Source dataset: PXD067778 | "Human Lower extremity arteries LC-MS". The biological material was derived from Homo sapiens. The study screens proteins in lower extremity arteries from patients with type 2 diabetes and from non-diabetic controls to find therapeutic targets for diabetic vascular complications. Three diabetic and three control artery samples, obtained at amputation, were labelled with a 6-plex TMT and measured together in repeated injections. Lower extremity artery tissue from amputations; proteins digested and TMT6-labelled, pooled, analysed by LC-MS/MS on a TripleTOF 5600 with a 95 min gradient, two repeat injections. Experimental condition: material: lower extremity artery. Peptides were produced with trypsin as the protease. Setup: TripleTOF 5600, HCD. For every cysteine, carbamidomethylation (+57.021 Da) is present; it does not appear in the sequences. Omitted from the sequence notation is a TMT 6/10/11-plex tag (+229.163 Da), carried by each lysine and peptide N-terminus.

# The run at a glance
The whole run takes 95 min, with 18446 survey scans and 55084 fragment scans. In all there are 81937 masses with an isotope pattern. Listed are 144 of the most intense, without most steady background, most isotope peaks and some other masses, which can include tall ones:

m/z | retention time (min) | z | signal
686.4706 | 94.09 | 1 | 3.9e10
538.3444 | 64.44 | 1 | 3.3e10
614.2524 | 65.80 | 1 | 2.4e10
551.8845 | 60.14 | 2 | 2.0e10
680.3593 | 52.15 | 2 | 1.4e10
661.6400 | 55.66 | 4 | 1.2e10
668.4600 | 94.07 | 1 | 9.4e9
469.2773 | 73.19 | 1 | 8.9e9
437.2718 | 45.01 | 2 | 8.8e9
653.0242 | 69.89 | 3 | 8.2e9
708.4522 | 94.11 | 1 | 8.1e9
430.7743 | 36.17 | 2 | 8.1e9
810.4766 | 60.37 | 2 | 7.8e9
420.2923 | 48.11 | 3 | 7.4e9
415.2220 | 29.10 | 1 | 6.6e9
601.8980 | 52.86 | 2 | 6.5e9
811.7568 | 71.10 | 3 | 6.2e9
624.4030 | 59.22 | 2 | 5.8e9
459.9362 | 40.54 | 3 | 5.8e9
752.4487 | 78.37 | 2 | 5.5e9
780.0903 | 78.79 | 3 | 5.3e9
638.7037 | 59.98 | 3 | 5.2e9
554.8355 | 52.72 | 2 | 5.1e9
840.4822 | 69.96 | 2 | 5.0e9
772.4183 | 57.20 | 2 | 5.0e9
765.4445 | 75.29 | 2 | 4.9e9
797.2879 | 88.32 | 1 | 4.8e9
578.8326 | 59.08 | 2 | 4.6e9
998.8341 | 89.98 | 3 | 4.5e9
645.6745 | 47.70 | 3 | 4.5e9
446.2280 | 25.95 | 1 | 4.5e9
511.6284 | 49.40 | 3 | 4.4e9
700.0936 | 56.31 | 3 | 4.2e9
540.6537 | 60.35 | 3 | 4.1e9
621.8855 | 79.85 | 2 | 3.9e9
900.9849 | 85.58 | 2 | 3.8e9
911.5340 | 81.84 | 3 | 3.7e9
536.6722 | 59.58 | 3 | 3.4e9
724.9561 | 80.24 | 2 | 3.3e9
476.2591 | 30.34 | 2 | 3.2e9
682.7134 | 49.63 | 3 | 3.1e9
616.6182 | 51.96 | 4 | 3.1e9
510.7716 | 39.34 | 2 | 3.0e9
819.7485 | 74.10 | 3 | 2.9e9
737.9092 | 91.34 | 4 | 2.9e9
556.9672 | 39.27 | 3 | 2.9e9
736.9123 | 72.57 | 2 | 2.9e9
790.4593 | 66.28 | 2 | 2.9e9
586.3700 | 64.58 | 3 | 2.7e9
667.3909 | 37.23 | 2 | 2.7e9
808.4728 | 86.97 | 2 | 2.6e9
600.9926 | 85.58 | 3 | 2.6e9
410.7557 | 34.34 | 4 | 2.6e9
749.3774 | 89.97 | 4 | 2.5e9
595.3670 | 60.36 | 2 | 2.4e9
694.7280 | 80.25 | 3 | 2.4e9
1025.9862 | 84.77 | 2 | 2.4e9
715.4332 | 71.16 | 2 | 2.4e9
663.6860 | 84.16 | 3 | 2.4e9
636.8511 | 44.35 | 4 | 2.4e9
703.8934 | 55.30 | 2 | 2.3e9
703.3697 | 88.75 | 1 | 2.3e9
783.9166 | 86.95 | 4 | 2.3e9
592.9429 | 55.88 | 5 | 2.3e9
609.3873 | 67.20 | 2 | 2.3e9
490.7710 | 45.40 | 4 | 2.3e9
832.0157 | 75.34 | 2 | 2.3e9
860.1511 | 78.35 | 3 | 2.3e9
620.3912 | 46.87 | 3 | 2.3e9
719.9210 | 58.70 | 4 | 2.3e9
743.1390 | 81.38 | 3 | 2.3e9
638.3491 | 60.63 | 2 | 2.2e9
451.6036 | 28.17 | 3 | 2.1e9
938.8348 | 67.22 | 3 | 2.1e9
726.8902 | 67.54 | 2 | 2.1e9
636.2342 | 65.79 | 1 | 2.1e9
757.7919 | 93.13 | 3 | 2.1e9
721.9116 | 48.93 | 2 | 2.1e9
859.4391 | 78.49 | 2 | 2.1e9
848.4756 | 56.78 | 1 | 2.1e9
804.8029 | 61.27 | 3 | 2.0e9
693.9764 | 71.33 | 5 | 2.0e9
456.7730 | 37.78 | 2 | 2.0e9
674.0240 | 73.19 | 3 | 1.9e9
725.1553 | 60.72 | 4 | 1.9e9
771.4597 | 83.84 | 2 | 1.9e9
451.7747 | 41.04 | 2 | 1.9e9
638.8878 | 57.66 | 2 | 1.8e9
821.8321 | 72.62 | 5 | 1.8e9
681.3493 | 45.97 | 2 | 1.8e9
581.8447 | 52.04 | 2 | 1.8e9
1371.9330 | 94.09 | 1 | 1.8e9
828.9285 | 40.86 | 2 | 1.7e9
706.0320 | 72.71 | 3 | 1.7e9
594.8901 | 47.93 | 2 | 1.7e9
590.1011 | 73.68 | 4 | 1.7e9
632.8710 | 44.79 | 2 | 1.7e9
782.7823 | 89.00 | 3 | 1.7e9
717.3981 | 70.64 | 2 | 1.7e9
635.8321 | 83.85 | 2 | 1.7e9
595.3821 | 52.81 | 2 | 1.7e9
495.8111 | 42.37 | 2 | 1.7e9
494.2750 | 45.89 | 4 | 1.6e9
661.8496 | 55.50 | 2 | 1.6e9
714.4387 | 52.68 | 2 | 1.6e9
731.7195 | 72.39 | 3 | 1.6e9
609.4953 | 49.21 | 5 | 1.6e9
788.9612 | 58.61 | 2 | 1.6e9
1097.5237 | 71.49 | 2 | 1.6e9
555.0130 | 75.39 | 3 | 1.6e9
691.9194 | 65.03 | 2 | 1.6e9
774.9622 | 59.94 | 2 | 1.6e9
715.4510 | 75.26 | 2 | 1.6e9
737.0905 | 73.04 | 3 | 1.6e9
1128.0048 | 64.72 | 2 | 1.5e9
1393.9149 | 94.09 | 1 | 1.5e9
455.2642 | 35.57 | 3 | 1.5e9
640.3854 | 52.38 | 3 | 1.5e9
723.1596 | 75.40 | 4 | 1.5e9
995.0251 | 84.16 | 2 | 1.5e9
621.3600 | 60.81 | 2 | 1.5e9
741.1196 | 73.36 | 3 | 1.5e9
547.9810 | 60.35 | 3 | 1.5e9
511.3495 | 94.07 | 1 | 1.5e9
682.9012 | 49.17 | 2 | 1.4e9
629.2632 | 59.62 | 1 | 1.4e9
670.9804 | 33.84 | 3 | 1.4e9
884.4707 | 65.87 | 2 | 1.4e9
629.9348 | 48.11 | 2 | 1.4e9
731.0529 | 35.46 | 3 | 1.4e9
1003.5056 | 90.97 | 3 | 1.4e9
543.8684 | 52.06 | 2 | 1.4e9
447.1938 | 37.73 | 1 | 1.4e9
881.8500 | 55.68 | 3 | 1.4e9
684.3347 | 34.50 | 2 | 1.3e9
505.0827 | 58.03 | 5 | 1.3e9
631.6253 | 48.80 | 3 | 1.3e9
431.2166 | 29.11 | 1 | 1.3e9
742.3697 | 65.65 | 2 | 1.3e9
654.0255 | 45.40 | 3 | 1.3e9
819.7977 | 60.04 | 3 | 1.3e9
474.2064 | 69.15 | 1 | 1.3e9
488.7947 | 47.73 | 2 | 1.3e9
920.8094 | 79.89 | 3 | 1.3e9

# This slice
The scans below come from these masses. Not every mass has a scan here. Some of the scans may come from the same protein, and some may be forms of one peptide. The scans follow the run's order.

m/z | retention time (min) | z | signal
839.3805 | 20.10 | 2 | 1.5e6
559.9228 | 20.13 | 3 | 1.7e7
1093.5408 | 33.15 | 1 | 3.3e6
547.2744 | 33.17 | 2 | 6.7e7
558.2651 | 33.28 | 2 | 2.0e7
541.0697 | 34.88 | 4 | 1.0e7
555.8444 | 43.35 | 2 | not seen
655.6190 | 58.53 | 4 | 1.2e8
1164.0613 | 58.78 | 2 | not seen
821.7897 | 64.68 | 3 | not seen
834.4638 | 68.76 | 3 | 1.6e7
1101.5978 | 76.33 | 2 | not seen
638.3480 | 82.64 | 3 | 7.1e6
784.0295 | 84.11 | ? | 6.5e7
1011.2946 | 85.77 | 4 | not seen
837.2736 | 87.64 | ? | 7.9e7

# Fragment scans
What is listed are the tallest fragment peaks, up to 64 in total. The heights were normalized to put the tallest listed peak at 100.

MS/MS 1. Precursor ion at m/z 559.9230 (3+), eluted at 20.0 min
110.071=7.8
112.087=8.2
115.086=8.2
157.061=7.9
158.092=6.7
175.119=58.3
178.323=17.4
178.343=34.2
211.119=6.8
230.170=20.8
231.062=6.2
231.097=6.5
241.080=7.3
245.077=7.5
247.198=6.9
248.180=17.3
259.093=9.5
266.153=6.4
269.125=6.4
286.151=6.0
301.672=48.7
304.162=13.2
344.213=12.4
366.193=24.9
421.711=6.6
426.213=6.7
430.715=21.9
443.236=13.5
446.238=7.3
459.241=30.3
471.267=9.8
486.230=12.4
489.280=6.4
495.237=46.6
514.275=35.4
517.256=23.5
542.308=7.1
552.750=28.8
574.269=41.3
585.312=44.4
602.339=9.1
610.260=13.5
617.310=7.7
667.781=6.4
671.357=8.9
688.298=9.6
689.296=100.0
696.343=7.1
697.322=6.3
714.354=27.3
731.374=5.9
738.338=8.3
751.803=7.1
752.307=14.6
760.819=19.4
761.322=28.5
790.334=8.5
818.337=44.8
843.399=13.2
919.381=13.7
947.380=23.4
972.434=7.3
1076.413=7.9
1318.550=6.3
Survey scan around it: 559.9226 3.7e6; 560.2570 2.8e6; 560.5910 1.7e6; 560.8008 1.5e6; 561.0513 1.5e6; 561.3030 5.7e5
Putative peptide: NDDDEEEAARER [confident]
Assignments:
- b4, 689.296
- y1, 175.119
- y5²⁺, 301.672
- y8²⁺, 495.237
- b5, 818.337
- y5-NH3, 585.312
- b3, 574.269
- y4-NH3, 514.275
- b2, 459.241
- y9²⁺, 552.750
- y6-NH3, 714.354
- y6²⁺, 366.193
- b6, 947.380
- y7²⁺, 430.715
- tag ion, 230.170
- a6, 919.381
- y3-NH3, 443.236
- y10²⁺, 610.260
- y2, 304.162
- y7-NH3, 843.399
- y8-H2O²⁺, 486.230
- b1, 344.213
- internal-EE, 259.093
- y5, 602.339
- imm. R-NH3, 112.087
- b7, 1076.413
- internal-DE, 245.077
- y8-NH3, 972.434
- internal-EE-H2O, 241.080
- y1-NH3, 158.092
- y7-H2O²⁺, 421.711
- internal-EE-CO, 231.097
- y11²⁺, 667.781
- y4²⁺, 266.153
- internal-DD, 231.062
- y2-H2O, 286.151
- y6, 731.374

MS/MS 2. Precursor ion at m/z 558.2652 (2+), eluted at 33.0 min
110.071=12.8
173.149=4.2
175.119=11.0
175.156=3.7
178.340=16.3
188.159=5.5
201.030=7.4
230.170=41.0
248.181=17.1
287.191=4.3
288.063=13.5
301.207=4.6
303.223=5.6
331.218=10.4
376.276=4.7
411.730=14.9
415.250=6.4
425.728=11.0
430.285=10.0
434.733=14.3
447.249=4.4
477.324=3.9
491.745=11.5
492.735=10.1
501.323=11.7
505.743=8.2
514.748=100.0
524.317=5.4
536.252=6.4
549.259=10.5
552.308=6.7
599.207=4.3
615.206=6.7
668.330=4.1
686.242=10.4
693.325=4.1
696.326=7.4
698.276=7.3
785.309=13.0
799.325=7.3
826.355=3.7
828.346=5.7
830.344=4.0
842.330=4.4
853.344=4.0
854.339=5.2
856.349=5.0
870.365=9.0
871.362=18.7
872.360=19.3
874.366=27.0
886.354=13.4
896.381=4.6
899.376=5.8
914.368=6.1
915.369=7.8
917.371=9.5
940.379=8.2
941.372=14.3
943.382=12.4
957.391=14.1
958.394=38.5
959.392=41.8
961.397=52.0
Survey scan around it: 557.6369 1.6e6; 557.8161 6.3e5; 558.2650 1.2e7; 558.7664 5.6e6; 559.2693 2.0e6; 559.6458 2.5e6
Putative peptide: none found

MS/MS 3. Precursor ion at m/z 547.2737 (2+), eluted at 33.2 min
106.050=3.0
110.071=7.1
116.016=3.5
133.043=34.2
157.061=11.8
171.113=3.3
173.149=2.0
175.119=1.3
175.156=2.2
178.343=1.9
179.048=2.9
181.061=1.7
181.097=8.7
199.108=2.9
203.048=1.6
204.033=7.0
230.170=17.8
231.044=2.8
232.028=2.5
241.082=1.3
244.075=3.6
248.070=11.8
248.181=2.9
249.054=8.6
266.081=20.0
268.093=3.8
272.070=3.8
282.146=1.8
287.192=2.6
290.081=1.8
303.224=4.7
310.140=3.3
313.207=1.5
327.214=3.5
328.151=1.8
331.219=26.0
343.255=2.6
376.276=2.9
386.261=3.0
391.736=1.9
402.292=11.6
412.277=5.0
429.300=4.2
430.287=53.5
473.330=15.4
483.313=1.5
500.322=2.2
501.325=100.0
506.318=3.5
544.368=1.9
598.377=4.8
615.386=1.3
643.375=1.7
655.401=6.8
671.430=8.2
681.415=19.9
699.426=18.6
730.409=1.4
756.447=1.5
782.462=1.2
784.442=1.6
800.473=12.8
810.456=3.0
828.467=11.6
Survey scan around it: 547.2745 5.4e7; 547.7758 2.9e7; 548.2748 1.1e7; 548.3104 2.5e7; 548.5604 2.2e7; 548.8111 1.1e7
Putative peptide: TVAPTECS [confident]
Assignments:
- b3, 501.325
- b2, 430.287
- imm. C(cam), 133.043
- b1, 331.219
- y2, 266.081
- b5-H2O, 681.415
- b5, 699.426
- tag ion, 230.170
- a3, 473.330
- a6, 800.473
- y2-H2O, 248.070
- a2, 402.292
- b6, 828.467
- internal-PT-H2O, 181.097
- a5, 671.430
- b2-H2O, 412.277
- b4, 598.377
- a1, 303.224
- internal-EC-H2O, 272.070
- internal-PTE-H2O, 310.140
- internal-VA, 171.113
- b6-H2O, 810.456
- y1, 106.050
- internal-PT, 199.108
- internal-PTE, 328.151
- internal-EC, 290.081
- b3-H2O, 483.313

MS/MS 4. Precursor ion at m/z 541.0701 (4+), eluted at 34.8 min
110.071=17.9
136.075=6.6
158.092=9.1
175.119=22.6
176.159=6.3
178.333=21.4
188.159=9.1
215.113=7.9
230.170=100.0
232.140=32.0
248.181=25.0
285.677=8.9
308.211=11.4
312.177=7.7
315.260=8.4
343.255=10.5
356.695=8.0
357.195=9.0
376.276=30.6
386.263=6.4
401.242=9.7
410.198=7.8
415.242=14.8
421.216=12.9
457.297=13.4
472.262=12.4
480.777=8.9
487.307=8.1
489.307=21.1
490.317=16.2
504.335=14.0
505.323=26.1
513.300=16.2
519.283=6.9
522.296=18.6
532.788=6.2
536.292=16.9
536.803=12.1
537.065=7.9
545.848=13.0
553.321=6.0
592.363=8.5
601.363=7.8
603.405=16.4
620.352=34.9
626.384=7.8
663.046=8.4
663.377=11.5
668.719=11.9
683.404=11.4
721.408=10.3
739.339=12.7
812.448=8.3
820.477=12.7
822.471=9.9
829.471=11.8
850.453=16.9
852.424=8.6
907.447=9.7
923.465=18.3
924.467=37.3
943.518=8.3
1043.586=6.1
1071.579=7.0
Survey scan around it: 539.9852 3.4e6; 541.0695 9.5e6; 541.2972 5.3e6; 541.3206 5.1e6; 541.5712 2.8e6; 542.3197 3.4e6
Putative peptide: RGSIGENQIKDEK [confident]
Assignments:
- tag ion, 230.170
- y3, 620.352
- y1, 376.276
- y2, 505.323
- y4²⁺, 489.307
- b8²⁺, 536.292
- b3-NH3, 513.300
- b6²⁺, 415.242
- y5²⁺, 545.848
- b7²⁺, 472.262
- b6, 829.471
- b5-NH3, 683.404
- b7, 943.518
- b6-NH3, 812.448
- y2-H2O, 487.307
- b4-NH3, 626.384
- y6-NH3²⁺, 601.363
- b8, 1071.579
- a8, 1043.586

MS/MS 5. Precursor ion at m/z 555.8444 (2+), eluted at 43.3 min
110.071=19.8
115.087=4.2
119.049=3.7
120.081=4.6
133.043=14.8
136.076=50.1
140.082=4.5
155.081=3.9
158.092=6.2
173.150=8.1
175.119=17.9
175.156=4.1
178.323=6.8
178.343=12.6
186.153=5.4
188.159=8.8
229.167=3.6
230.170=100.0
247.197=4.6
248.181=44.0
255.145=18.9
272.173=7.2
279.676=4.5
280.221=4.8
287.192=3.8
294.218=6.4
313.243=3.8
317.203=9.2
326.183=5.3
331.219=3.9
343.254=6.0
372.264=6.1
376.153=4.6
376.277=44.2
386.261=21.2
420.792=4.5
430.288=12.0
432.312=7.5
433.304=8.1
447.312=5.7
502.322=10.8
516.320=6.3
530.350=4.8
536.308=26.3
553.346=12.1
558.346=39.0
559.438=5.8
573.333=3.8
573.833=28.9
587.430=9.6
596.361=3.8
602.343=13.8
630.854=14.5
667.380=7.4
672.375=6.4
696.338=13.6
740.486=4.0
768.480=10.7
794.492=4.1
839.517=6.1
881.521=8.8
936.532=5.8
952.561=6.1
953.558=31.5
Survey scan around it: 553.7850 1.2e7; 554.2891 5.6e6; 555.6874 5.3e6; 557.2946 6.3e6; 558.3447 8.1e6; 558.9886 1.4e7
Putative peptide: SLQPLAPR [confident]
Assignments:
- tag ion, 230.170
- b3, 558.346
- y2-NH3, 255.145
- y1, 175.119
- y5, 553.346
- b2, 430.288
- b5, 768.480
- b1, 317.203
- y2, 272.173
- y1-NH3, 158.092
- b6, 839.517
- y3-NH3, 326.183
- a3, 530.350
- y7, 794.492
- a5, 740.486

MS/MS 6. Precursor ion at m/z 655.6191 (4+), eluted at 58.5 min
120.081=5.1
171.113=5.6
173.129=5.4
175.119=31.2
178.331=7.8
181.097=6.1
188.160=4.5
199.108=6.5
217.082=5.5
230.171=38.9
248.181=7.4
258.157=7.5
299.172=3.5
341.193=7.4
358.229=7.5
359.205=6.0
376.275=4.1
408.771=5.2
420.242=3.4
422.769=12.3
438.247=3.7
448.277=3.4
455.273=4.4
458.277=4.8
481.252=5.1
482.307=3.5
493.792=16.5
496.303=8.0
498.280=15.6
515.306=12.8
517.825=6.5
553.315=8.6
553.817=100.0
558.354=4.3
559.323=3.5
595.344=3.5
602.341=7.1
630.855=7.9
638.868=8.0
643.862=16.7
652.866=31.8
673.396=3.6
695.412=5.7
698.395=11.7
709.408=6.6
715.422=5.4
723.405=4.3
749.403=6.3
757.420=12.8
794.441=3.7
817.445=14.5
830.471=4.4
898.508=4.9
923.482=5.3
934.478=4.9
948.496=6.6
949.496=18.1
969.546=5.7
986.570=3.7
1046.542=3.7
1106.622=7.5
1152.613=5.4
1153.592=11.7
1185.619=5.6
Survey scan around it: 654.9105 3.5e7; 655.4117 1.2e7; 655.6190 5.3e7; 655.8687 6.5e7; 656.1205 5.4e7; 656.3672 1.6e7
Putative peptide: QKEFDPTITDASLSLPSRR [confident]
Assignments:
- b5²⁺, 553.817
- tag ion, 230.171
- b7²⁺, 652.866
- y1, 175.119
- b7-H2O²⁺, 643.862
- y9²⁺, 493.792
- y4-NH3, 498.280
- b10²⁺, 817.445
- y4, 515.306
- y14²⁺, 757.420
- b3²⁺, 422.769
- y6-NH3, 698.395
- b4²⁺, 496.303
- b5, 1106.622
- y4²⁺, 258.157
- b1, 358.229
- internal-PSR, 341.193
- b6²⁺, 602.341
- b8²⁺, 709.408
- internal-PT, 199.108
- internal-KEFD, 749.403
- internal-PT-H2O, 181.097
- y9-NH3, 969.546
- internal-PT-CO, 171.113
- y11-NH3, 1185.619
- internal-TD, 217.082
- y6, 715.422
- imm. F, 120.081
- y8-NH3, 898.508
- y8²⁺, 458.277
- y9, 986.570
Probable co-eluting peptide: FAFQAEVNR (2+, m/z 655.86): b2 448.277, b3 595.344, b4 723.405, b5 794.441, b6 923.482, y8 934.478

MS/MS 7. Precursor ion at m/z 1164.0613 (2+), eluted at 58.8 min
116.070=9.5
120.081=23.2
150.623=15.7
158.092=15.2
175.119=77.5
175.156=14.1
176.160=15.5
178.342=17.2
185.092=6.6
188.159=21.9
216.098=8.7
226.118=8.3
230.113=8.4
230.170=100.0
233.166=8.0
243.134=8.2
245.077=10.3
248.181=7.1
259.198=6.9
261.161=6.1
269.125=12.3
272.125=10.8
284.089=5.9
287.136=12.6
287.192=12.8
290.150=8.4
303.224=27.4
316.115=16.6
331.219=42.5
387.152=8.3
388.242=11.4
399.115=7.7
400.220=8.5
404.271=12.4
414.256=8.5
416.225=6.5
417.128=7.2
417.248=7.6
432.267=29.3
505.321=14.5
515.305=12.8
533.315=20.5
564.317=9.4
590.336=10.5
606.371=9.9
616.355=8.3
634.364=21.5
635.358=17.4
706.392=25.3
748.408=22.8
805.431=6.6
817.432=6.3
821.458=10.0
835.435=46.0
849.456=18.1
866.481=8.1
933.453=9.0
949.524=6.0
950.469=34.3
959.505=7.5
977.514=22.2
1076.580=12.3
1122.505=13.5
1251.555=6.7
Putative peptide: TTTTNTQVEGDDEAAFLER [confident]
Assignments:
- tag ion, 230.170
- y1, 175.119
- y7, 835.435
- b1, 331.219
- y8, 950.469
- b2, 432.267
- a1, 303.224
- y6, 706.392
- imm. F, 120.081
- b5, 748.408
- b7, 977.514
- b4, 634.364
- b3, 533.315
- b6, 849.456
- y5, 635.358
- internal-DEA, 316.115
- y1-NH3, 158.092
- a3, 505.321
- y10, 1122.505
- b3-H2O, 515.305
- y2-NH3, 287.136
- a2, 404.271
- b8, 1076.580
- internal-EAA, 272.125
- internal-DE, 245.077
- a6, 821.458
- a4, 606.371
- y4, 564.317
- internal-TN, 216.098
- b2-H2O, 414.256
- y3-NH3, 400.220
- internal-TQ, 230.113
- internal-AAF, 290.150
- internal-DEAA, 387.152
- b4-H2O, 616.355
- internal-LE, 243.134
- internal-FL-CO, 233.166
- y3, 417.248
- b7-H2O, 959.505
- internal-EGDD, 417.128
- y11, 1251.555
- y7-H2O, 817.432
- internal-FL, 261.161
- a7, 949.524

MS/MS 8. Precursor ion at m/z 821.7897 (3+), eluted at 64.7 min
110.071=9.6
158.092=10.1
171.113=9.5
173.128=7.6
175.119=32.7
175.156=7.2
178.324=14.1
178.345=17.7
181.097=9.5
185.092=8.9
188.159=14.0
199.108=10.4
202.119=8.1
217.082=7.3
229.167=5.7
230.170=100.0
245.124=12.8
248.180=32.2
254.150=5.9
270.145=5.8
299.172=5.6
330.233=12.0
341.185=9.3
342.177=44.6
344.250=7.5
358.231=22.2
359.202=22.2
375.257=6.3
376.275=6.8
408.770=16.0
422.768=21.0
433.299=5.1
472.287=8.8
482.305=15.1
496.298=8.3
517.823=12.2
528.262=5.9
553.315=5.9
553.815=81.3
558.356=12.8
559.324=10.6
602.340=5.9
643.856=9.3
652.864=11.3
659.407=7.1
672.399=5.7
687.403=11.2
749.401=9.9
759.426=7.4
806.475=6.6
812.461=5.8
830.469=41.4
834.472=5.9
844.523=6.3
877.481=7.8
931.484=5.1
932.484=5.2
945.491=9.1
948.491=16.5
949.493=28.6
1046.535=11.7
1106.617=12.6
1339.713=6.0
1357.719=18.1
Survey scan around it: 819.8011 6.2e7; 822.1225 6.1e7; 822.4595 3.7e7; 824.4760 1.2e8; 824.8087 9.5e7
Relative to scan 6, this peptide measures about 156.10 Da lighter. The peaks in common include that scan's b1, b3²⁺, b4²⁺, b5, b5²⁺, b6²⁺, b7²⁺ and y1. Shifted by that mass: scan 6's y4 to 359.202 (y3 here), y6 to 559.324 (y5 here), y9 to 830.469 (y8 here).
Putative peptide: QKEFDPTITDASLSLPSR [confident]
Assignments:
- tag ion, 230.170
- b5²⁺, 553.815
- y3-NH3, 342.177
- y8, 830.469
- y1, 175.119
- y3, 359.202
- b1, 358.231
- b3²⁺, 422.768
- y13, 1357.719
- y2-NH3, 245.124
- b5, 1106.617
- a1, 330.233
- y10, 1046.535
- b7²⁺, 652.864
- y5, 559.324
- internal-PT, 199.108
- y1-NH3, 158.092
- internal-KEFD, 749.401
- internal-PT-H2O, 181.097
- internal-PT-CO, 171.113
- b7-H2O²⁺, 643.856
- y9, 945.491
- internal-PS, 185.092
- y4, 472.287
- b4²⁺, 496.298
- y7, 759.426
- internal-TD, 217.082
- b3, 844.523
- y13-H2O, 1339.713
- b6²⁺, 602.340
- internal-PTITD, 528.262
- y8-H2O, 812.461
- y6, 672.399

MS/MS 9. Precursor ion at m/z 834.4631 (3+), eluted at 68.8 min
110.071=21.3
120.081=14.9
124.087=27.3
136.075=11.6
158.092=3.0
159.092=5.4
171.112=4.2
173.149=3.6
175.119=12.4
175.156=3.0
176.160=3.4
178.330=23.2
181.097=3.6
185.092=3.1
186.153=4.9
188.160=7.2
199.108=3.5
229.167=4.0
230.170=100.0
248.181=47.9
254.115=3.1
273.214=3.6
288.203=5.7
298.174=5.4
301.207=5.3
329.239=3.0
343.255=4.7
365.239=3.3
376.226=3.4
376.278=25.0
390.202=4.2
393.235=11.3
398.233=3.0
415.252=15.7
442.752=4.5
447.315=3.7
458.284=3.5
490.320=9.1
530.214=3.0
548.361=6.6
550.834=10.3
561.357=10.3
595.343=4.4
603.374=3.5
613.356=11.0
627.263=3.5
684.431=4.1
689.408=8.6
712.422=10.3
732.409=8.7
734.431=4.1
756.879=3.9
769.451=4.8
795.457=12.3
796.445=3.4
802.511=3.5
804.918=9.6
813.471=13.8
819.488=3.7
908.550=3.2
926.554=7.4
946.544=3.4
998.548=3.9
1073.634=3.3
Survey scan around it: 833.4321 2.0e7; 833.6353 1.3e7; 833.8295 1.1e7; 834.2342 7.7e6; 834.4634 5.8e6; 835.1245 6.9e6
Putative peptide: ANPTVTLFPPSSEELQANK [confident]
Assignments:
- tag ion, 230.170
- y1, 376.278
- b2, 415.252
- imm. F, 120.081
- b6, 813.471
- b6-H2O, 795.457
- b4, 613.356
- b5, 712.422
- y3, 561.357
- y2, 490.320
- b7, 926.554
- b1, 301.207
- b4-H2O, 595.343
- a5, 684.431
- a1, 273.214
- internal-PPSSEE, 627.263
- b6-NH3, 796.445
- b8, 1073.634
- b7-H2O, 908.550
- internal-PSSEE, 530.214

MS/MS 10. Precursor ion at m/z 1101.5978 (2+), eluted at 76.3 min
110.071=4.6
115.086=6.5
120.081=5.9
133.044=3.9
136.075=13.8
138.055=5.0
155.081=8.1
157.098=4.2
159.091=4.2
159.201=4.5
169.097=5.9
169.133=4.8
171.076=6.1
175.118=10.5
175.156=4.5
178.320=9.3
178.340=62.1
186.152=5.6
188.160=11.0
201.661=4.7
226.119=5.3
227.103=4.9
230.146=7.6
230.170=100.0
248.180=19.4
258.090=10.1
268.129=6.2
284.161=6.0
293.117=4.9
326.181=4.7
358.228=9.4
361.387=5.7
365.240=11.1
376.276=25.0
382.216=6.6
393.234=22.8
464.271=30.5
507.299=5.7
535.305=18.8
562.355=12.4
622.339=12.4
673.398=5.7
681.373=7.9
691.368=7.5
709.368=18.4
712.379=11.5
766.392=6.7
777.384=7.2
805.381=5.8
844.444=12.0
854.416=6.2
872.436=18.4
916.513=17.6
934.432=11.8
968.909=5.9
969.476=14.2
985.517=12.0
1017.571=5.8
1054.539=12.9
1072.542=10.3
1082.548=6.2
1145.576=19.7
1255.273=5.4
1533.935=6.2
Putative peptide: YAASSYLSLTPEQWK [confident]
Assignments:
- tag ion, 230.170
- b2, 464.271
- y1, 376.276
- b1, 393.234
- b3, 535.305
- b5, 709.368
- b6, 872.436
- y5, 916.513
- imm. Y, 136.075
- b8-H2O, 1054.539
- b4, 622.339
- y2, 562.355
- b7, 985.517
- a6, 844.444
- a1, 365.240
- b8, 1072.542
- a5, 681.373
- b5-H2O, 691.368
- b6-H2O, 854.416
- y6, 1017.571
- imm. W, 159.091

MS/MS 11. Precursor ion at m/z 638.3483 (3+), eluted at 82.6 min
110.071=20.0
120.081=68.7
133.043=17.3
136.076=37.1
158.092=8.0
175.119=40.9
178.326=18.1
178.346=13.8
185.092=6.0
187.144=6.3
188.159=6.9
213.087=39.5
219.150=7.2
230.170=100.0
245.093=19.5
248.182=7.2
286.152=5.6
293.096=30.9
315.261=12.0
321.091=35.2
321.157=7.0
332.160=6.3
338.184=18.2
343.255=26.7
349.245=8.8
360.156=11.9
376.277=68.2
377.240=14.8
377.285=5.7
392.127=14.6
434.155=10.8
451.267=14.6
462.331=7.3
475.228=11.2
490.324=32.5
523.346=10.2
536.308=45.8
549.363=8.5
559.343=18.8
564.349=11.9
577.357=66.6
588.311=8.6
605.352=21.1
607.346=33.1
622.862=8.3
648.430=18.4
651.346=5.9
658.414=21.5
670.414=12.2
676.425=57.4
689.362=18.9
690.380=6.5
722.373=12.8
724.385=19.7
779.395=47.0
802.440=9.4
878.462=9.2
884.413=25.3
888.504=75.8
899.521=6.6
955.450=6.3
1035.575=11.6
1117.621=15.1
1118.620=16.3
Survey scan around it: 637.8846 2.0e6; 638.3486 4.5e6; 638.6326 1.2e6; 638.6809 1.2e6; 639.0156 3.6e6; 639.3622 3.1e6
Putative peptide: LFSVPDFVGDACK [confident]
Assignments:
- tag ion, 230.170
- b6, 888.504
- imm. F, 120.081
- y1, 376.277
- b3, 577.357
- b4, 676.425
- y5, 779.395
- y2, 536.308
- internal-PD, 213.087
- y3, 607.346
- b2, 490.324
- b1, 343.255
- b4-H2O, 658.414
- b3-H2O, 559.343
- a4, 648.430
- imm. C(cam), 133.043
- y4, 722.373
- a1, 315.261
- internal-PDF, 360.156
- b7, 1035.575
- y6, 878.462
- a3, 549.363
- a2, 462.331
- internal-PD-CO, 185.092

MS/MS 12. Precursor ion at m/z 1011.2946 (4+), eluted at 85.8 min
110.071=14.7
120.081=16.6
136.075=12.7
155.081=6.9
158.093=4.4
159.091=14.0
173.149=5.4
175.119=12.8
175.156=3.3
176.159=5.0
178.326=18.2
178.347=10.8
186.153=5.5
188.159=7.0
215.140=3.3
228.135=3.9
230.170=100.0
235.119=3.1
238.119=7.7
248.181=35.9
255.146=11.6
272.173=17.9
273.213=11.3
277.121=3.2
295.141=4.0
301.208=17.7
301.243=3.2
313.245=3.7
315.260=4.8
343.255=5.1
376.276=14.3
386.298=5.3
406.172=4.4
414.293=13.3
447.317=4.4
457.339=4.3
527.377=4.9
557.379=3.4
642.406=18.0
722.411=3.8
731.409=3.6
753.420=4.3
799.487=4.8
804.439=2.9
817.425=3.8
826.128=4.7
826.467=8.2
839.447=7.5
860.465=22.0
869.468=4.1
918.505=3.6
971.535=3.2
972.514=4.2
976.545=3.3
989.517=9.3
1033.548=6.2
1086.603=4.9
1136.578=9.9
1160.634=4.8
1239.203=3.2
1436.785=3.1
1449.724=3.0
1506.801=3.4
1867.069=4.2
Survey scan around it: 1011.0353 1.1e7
Putative peptide: ALLDFEDKDGDKVVAGDEWLFEGPGTYIPR with an M+2 precursor [fairly confident]
Assignments:
- tag ion, 230.170
- y8, 860.465
- b4, 642.406
- y2, 272.173
- b1, 301.208
- imm. F, 120.081
- imm. W, 159.091
- b2, 414.293
- y1, 175.119
- imm. Y, 136.075
- y2-NH3, 255.146
- a1, 273.213
- y10, 1136.578
- y9, 989.517
- b17³⁺ 13C, 826.467
- b11²⁺, 839.447
- b7, 1033.548
- a2, 386.298
- b3, 527.377
- b17³⁺, 826.128
- y1-NH3, 158.093
- b9²⁺, 753.420
- internal-VAG, 228.135

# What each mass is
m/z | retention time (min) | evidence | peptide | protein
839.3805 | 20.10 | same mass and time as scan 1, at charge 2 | NDDDEEEAARER | CALD1
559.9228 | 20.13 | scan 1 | NDDDEEEAARER | CALD1
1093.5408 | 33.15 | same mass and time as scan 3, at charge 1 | TVAPTECS | Immunoglobulin lambda-1 light chain (P0DOX8) (or a close relative)
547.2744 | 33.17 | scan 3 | TVAPTECS | Immunoglobulin lambda-1 light chain (P0DOX8) (or a close relative)
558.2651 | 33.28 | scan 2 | not assigned | -
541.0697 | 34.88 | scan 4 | RGSIGENQIKDEK | a variant or close relative of CALD1
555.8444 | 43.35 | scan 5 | SLQPLAPR | MVP
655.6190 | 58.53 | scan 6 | QKEFDPTITDASLSLPSRR | CALD1
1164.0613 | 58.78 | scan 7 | TTTTNTQVEGDDEAAFLER | CALD1
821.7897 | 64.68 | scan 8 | QKEFDPTITDASLSLPSR | CALD1
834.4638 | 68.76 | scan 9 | ANPTVTLFPPSSEELQANK | Immunoglobulin lambda-1 light chain (P0DOX8) (or a close relative)
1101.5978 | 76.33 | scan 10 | YAASSYLSLTPEQWK | Immunoglobulin lambda-1 light chain (P0DOX8) (or a close relative)
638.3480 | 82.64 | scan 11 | LFSVPDFVGDACK | MVP
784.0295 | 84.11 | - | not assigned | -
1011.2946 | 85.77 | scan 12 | ALLDFEDKDGDKVVAGDEWLFEGPGTYIPR with an M+2 precursor | MVP
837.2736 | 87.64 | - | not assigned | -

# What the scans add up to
- Scans 1, 4, 6, 7 and 8: 5 peptides of Caldesmon (CALD1, Q05682) or of its close relatives.
- Scans 3, 9 and 10: 3 peptides of Immunoglobulin lambda-1 light chain (P0DOX8). These scans cover residues 115-133, 176-190 and 209-216 of its 216 residues. Each could also come from a close relative.
- Scans 5, 11 and 12: 3 peptides of Major vault protein (MVP, Q14764). These scans cover residues 125-154, 445-452 and 561-573 of its 893 residues.